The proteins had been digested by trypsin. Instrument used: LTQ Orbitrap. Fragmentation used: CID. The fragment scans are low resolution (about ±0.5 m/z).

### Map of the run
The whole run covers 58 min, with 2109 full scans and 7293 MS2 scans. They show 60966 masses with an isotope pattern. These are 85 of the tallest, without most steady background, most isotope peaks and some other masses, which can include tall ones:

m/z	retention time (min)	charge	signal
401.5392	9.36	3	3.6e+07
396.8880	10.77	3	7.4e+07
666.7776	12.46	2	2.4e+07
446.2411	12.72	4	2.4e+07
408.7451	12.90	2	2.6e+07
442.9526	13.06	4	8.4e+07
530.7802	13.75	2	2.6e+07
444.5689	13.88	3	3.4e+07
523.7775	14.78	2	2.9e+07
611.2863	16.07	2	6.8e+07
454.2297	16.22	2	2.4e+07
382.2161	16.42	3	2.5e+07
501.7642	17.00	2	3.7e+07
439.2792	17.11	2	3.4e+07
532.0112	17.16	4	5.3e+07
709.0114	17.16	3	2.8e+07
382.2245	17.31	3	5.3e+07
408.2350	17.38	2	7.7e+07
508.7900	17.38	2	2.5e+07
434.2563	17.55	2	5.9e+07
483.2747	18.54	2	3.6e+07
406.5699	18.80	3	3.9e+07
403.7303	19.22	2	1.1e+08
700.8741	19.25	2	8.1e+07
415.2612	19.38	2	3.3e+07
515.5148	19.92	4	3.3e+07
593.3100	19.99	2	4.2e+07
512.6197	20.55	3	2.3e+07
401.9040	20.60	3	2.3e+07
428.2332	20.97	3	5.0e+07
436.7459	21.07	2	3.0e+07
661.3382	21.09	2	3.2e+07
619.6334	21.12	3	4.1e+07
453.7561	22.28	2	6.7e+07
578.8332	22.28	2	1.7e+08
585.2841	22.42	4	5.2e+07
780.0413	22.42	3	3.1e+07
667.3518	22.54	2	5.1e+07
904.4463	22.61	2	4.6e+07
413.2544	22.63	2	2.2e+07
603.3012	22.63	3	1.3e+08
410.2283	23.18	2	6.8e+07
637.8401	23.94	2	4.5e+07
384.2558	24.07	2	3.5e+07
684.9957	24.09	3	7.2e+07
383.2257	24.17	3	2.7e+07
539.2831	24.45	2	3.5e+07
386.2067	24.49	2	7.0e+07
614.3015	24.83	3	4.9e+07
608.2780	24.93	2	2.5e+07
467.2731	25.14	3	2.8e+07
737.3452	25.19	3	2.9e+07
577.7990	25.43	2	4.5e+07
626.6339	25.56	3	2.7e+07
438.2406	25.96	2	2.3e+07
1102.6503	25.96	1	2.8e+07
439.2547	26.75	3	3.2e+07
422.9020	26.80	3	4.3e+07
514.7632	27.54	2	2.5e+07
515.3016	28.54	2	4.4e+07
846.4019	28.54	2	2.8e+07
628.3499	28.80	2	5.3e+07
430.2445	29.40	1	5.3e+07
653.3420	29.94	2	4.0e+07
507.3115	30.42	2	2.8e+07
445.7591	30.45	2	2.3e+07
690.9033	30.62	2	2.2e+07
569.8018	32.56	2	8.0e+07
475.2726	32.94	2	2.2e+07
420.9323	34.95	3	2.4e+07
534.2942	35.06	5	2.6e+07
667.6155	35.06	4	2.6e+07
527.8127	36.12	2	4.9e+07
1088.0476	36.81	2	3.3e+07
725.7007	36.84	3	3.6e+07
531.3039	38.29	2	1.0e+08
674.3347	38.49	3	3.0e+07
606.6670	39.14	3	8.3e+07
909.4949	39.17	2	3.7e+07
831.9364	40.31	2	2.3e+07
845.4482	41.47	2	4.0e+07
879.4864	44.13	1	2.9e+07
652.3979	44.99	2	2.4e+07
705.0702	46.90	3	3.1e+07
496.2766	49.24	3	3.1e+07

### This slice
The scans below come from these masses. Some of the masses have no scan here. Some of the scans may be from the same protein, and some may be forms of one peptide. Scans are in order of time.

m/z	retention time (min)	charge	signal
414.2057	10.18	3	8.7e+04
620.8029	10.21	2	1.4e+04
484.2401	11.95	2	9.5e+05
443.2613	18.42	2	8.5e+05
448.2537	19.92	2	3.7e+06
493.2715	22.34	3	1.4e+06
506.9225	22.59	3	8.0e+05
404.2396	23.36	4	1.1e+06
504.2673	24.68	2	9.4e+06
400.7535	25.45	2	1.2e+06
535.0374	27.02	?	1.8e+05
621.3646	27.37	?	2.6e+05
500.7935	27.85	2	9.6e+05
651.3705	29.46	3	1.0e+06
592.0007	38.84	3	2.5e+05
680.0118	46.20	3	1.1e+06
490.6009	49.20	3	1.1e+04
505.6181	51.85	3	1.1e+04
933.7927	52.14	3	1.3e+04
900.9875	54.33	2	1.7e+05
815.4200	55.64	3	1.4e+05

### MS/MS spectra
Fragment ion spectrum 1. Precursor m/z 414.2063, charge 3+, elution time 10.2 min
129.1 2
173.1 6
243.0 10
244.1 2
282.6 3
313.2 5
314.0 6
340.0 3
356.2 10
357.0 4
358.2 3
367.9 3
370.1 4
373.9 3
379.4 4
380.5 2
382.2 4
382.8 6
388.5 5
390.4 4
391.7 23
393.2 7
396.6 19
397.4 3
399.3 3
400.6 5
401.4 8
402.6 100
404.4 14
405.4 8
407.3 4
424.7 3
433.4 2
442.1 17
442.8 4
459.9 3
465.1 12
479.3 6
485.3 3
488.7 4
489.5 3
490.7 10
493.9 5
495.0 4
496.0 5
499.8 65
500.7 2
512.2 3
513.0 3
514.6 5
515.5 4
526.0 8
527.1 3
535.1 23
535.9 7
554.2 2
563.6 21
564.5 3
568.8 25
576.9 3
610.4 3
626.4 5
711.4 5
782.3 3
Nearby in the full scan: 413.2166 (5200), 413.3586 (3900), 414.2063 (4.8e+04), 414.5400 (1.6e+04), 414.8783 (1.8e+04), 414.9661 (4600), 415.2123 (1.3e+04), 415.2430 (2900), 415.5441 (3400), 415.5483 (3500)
Assigned peaks: 243.0 = b3 | 356.2 = y6^2 | 391.7 = y7^2 | 442.1 = y8^2 or b5-NH3 | 490.7 = y9-H2O^2 | 499.8 = y9^2 | 535.1 = y10^2 | 563.6 = y11^2 | 610.4 = y5 | 711.4 = y6 | 782.3 = y7
Shortlist:
1. NGADTATNAHLR	0.99

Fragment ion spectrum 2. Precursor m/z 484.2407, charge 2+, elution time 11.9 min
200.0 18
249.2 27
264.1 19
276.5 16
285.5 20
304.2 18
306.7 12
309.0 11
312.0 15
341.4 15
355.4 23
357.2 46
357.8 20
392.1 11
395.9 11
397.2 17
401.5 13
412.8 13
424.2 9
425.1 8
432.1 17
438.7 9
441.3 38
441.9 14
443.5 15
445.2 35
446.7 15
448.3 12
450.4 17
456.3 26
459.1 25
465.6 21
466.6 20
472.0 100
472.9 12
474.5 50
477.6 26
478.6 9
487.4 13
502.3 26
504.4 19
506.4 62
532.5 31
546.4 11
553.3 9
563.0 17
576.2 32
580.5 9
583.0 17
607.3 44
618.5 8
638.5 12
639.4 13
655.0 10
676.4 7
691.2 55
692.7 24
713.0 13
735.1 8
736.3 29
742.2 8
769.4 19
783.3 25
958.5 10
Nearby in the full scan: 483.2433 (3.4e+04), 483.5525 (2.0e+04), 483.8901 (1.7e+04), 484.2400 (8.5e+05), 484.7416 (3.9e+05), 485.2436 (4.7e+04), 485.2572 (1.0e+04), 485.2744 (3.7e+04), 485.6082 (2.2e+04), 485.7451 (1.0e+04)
Assigned peaks: 445.2 = y4 | 532.5 = y5 | 580.5 = b5 | 676.4 = b6-NH3 | 692.7 = y6
Shortlist:
1. M(ox)KC(cam)SGLQK	0.35

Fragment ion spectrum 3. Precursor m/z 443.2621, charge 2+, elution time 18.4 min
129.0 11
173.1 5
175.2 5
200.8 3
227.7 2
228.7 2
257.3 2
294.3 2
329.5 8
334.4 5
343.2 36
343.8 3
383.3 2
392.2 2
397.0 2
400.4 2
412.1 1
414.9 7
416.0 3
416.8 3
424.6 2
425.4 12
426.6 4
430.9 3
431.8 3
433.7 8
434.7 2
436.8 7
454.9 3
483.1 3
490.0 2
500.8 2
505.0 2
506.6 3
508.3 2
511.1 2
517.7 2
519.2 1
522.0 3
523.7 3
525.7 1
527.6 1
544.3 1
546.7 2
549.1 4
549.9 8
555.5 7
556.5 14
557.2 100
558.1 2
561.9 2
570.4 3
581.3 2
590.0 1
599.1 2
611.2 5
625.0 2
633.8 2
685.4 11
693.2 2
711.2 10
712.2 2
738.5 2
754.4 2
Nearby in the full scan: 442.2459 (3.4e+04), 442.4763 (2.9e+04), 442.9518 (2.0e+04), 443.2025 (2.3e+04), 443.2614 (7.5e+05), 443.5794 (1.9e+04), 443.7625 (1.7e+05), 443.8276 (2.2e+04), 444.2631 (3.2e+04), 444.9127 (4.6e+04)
Assigned peaks: 129.0 = y1-H2O | 173.1 = a2 | 343.2 = y6^2 | 557.2 = y5 | 558.1 = y5 M+1 | 611.2 = b6 | 685.4 = y6
Shortlist:
1. AEKPANKK	0.80

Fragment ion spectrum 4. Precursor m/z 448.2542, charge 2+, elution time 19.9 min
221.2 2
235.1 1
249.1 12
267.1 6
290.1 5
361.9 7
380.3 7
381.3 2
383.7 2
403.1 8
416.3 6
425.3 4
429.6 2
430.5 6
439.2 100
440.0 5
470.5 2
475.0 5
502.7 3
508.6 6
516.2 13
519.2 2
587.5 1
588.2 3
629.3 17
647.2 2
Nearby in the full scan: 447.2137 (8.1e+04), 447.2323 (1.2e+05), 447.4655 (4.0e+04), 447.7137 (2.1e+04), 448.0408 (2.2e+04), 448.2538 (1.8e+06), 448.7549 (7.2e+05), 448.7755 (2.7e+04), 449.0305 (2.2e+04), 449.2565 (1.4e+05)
Assigned peaks: no ion series assigned
Shortlist: not identified

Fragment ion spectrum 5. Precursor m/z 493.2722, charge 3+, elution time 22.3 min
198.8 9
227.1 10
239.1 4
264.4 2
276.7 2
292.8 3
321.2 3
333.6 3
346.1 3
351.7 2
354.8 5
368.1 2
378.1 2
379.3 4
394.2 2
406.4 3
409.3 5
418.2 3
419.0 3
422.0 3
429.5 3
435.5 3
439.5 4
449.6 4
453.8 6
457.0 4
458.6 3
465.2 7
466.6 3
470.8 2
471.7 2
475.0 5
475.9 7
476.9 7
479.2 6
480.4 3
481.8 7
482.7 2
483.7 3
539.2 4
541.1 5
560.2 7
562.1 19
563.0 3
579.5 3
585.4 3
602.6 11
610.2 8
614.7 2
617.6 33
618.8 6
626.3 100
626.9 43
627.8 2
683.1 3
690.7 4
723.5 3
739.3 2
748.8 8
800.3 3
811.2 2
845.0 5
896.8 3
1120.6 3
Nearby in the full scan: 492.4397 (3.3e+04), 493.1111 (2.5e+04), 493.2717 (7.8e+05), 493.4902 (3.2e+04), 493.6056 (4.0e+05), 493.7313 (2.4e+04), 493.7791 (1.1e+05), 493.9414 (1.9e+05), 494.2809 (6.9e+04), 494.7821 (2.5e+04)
Assigned peaks: 227.1 = b2 | 379.3 = y3-H2O | 617.6 = y12-H2O^2 | 626.3 = y12^2
Shortlist:
1. IIGGQPVTADEHLK	0.25

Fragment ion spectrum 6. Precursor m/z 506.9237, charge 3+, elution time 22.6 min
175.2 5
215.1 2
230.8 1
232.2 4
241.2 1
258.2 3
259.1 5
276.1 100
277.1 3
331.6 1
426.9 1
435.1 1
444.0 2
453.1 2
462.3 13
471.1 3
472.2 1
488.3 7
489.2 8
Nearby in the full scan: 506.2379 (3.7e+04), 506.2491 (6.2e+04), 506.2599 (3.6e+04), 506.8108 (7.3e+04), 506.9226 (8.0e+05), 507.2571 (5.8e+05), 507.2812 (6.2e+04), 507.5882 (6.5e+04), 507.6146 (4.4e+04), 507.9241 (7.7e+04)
Assigned peaks: no ion series assigned
Shortlist: no confident match

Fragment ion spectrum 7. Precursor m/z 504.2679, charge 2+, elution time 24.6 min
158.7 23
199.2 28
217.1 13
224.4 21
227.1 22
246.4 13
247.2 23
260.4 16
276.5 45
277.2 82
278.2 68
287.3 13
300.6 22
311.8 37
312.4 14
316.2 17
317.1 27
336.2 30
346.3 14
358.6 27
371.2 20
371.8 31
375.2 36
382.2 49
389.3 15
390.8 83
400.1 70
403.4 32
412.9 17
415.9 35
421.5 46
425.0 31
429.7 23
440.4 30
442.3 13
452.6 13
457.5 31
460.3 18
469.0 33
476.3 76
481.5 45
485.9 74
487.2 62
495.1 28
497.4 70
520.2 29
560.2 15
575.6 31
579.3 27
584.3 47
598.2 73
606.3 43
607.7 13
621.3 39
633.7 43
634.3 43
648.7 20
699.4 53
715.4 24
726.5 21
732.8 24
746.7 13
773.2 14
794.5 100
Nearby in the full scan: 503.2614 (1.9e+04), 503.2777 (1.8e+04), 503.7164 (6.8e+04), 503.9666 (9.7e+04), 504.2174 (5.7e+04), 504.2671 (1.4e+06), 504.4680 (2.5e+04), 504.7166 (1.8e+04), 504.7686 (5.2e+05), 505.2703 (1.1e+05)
Assigned peaks: no ion series assigned
Shortlist: unidentified

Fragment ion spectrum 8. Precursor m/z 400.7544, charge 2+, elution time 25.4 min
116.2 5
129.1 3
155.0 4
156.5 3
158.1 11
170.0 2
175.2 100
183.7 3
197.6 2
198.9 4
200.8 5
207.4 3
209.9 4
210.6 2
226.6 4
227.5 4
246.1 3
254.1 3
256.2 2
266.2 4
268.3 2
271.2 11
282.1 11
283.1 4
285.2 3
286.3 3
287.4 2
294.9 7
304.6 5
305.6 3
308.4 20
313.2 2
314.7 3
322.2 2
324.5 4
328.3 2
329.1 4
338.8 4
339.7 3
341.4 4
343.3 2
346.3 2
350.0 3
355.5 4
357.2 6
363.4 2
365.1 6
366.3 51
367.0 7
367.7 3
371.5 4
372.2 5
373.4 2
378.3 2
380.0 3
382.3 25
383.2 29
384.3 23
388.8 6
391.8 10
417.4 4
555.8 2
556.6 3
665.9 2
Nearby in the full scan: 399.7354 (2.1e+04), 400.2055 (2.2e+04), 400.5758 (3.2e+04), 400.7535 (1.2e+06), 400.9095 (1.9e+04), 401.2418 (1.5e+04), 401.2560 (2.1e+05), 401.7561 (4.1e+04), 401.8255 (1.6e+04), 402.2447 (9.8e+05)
Assigned peaks: 129.1 = a2 | 158.1 = y1-NH3 | 175.2 = y1 | 268.3 = b3-NH3 | 285.2 = b3 | 366.3 = b4-H2O | 391.8 = precursor-H2O^2 | 417.4 = y3
Shortlist:
1. GVKVLER	0.25
2. AKALLER	0.10
The fragments do not clearly separate these candidates.

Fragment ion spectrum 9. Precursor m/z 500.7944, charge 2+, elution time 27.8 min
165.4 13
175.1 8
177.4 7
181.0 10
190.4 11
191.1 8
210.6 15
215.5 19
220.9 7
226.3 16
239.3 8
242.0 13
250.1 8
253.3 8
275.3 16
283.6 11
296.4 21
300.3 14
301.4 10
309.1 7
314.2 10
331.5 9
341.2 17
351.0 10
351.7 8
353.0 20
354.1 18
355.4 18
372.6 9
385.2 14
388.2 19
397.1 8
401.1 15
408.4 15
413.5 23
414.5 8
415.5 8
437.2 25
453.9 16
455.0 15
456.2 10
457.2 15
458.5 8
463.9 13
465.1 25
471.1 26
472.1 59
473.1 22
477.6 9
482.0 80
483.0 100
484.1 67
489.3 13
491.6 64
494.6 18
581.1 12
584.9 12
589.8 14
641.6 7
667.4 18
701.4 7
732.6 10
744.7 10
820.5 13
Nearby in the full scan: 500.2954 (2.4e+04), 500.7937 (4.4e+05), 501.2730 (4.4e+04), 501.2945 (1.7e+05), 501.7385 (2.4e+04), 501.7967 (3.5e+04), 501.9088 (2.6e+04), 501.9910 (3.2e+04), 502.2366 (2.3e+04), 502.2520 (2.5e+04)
Assigned peaks: 242.0 = b2 | 275.3 = y2 | 341.2 = b3 | 491.6 = precursor-H2O^2
Shortlist:
1. KLVAAENQK	0.30
2. KIGDDALIR	0.10
The fragments do not clearly separate these candidates.

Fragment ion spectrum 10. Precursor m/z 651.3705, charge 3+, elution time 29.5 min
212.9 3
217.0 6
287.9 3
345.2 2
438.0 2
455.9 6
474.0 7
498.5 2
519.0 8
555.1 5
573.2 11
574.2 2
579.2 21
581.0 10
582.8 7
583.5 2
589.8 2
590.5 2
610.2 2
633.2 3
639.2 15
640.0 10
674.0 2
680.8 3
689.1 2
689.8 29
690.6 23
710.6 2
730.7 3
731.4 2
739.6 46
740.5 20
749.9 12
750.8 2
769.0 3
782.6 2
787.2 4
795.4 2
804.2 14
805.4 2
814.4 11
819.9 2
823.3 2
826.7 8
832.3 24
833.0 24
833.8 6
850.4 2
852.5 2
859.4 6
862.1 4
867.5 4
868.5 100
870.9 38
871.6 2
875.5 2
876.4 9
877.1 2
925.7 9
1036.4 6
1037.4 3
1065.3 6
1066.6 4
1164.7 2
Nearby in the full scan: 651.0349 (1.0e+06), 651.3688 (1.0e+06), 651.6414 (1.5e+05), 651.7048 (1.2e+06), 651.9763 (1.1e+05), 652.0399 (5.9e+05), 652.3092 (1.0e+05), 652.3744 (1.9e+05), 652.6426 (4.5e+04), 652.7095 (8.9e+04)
Assigned peaks: 217.0 = b2 | 287.9 = b3 | 345.2 = b4 | 474.0 = b5 | 519.0 = y9^2 | 555.1 = b6-H2O | 573.2 = b6 | 574.2 = b6 M+1 | 579.2 = y16^3 or y5-H2O | 582.8 = y10^2 | 639.2 = y11^2 | 689.8 = y12^2 | 739.6 = y13^2 | 787.2 = b8 | 804.2 = y14^2 | 832.3 = y15^2 | 852.5 = b16^2 | 868.5 = y16^2 | 925.7 = y17^2 | 1036.4 = y9 | 1037.4 = y9 M+1 | 1164.7 = y10
Shortlist:
1. TDAGEVTIKPTQLVHLTK picked at isotope +1	0.90
Source protein: Lysine--tRNA ligase (lysS, A0A2T5IPC8)

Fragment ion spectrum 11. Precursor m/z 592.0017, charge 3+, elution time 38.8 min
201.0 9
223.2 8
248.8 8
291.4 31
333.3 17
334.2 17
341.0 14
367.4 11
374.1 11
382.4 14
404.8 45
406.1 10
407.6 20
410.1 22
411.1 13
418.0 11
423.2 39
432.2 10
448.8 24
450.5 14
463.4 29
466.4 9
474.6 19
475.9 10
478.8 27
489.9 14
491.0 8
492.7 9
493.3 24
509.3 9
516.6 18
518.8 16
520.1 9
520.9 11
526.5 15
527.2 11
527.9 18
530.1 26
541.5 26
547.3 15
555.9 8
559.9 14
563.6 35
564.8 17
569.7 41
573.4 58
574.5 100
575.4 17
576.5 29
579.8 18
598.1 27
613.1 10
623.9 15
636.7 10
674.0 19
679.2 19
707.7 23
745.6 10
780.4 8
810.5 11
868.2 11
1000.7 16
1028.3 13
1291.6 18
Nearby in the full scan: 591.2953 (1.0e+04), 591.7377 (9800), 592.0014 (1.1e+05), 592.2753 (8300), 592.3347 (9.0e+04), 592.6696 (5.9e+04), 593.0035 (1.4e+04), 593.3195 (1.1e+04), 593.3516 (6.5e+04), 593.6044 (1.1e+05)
Assigned peaks: no ion series assigned
Shortlist: no confident match

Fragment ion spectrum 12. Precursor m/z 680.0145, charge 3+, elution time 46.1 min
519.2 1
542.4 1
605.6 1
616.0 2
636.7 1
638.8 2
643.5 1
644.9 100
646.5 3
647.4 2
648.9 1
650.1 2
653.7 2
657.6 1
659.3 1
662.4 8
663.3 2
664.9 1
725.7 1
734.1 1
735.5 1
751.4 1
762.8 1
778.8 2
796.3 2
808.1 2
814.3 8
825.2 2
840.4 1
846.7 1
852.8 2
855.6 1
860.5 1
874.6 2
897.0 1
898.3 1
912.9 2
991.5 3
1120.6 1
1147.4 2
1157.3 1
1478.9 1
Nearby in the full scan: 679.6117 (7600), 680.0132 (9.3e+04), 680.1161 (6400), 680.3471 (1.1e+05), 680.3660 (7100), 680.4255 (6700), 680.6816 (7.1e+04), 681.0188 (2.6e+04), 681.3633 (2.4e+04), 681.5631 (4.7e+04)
Assigned peaks: no ion series assigned
Shortlist: none found

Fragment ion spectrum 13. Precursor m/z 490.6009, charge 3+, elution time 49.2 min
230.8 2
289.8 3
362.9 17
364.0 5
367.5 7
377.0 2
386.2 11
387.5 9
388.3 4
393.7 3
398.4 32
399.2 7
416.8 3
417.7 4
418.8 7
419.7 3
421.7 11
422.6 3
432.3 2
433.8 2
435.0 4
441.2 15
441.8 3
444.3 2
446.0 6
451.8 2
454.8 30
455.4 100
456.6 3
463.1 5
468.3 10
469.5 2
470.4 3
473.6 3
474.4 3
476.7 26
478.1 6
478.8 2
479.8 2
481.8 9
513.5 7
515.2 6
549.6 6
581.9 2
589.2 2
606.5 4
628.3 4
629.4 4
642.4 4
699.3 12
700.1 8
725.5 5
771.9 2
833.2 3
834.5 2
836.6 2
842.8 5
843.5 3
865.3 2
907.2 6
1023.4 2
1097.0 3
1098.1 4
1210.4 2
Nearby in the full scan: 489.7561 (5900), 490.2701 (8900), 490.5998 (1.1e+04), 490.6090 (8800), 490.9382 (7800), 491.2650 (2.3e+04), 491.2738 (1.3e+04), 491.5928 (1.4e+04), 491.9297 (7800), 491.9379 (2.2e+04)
Assigned peaks: 386.2 = y6^2 | 441.2 = y7-H2O^2 or y7-NH3^2 | 444.3 = b5 | 515.2 = b6
Shortlist:
1. ASADVAGKPWDPKK	0.40

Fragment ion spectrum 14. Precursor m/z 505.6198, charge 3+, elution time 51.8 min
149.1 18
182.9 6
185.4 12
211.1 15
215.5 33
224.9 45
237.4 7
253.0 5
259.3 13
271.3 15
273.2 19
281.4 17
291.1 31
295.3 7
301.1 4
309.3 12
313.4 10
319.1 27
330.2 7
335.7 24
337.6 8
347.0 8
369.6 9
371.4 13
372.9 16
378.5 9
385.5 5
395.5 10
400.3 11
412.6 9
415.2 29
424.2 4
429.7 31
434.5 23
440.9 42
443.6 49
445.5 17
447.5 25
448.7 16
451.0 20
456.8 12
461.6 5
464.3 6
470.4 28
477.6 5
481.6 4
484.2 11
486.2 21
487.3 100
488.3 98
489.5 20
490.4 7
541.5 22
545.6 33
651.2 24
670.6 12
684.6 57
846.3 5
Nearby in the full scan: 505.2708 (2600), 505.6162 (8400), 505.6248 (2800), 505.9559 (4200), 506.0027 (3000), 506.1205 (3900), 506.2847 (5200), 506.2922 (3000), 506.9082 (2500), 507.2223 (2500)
Assigned peaks: no ion series assigned
Shortlist: unidentified

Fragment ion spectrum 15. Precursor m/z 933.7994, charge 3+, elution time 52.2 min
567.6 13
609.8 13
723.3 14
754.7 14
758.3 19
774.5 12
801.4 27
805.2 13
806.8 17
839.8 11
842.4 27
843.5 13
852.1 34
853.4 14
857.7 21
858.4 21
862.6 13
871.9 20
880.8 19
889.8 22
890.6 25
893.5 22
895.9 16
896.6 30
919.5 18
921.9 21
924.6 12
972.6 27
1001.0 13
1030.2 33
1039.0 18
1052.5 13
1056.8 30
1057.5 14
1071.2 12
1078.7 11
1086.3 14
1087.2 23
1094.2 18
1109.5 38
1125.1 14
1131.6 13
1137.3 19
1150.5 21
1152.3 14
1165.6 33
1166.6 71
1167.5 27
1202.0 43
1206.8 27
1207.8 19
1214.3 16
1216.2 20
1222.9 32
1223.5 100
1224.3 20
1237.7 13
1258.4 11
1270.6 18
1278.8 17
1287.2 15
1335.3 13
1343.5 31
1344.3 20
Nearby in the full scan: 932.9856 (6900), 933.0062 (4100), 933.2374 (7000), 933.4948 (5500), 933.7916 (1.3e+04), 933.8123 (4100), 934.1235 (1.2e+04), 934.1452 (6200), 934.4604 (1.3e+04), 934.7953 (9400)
Assigned peaks: 852.1 = y17^2 | 853.4 = b9-NH3 | 893.5 = b18^2 | 921.9 = b19^2 | 1094.2 = y22^2 | 1166.6 = y24^2 or b12-H2O | 1278.8 = y26^2 | 1343.5 = y27^2
Shortlist:
1. NEQPGSASVVQSISSSLNGIGYSGIGYK	0.45

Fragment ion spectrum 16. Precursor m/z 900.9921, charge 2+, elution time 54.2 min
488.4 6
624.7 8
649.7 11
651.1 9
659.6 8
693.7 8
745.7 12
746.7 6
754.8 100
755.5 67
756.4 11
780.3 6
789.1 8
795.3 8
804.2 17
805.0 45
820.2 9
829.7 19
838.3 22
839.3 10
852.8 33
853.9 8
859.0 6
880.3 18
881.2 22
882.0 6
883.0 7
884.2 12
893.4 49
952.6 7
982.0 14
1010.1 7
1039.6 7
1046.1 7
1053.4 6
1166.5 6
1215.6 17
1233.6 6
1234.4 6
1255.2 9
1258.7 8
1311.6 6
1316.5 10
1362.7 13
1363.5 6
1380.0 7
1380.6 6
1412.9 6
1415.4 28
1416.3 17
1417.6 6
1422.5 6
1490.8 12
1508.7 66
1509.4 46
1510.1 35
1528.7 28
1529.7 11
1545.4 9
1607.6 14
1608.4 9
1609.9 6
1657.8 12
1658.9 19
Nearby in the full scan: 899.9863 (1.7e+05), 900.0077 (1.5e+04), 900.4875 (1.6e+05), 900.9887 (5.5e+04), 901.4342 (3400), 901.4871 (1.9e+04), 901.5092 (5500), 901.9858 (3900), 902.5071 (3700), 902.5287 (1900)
Assigned peaks: no ion series assigned
Shortlist: unknown

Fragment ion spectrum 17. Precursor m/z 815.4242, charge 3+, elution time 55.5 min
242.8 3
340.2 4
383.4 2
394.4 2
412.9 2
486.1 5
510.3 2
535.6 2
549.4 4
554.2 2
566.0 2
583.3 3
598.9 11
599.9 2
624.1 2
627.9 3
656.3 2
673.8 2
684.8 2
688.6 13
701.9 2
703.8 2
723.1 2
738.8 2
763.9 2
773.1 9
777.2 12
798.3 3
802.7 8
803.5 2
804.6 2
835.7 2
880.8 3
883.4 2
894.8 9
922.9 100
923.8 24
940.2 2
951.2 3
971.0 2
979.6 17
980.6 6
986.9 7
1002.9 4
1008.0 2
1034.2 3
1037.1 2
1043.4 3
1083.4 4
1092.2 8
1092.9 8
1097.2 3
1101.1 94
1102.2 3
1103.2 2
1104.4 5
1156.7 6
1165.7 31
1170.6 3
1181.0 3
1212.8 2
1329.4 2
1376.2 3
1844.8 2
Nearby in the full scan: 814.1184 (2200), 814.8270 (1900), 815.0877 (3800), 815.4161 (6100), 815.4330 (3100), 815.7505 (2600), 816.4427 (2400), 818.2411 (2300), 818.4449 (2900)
Assigned peaks: 486.1 = b4 | 688.6 = y12^2 | 773.1 = y14^2 | 971.0 = y18-H2O^2 | 979.6 = y18^2 | 1037.1 = y19^2 | 1092.2 = y20-H2O^2 | 1092.9 = b20^2 | 1101.1 = y20^2 | 1156.7 = y21-H2O^2 | 1165.7 = y21^2
Shortlist:
1. NEQNAARDVAHFGPHLKELGLK	0.85

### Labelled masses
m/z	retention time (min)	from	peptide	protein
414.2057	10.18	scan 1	NGADTATNAHLR	-
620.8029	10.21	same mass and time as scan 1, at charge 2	NGADTATNAHLR	-
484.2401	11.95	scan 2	M(ox)KC(cam)SGLQK (only a guess)	-
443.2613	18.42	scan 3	AEKPANKK (uncertain)	-
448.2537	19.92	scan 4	not assigned	-
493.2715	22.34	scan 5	IIGGQPVTADEHLK (only a guess)	-
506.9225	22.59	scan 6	not assigned	-
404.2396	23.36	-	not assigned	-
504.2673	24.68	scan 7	not assigned	-
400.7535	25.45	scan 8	GVKVLER (only a guess)	-
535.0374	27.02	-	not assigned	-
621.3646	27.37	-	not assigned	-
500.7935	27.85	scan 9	KLVAAENQK (only a guess)	-
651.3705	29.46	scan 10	TDAGEVTIKPTQLVHLTK picked at isotope +1	lysS
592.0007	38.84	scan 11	not assigned	-
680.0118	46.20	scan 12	not assigned	-
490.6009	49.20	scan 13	ASADVAGKPWDPKK (only a guess)	-
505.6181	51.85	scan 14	not assigned	-
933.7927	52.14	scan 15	NEQPGSASVVQSISSSLNGIGYSGIGYK (only a guess)	-
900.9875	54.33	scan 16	not assigned	-
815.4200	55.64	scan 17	NEQNAARDVAHFGPHLKELGLK	-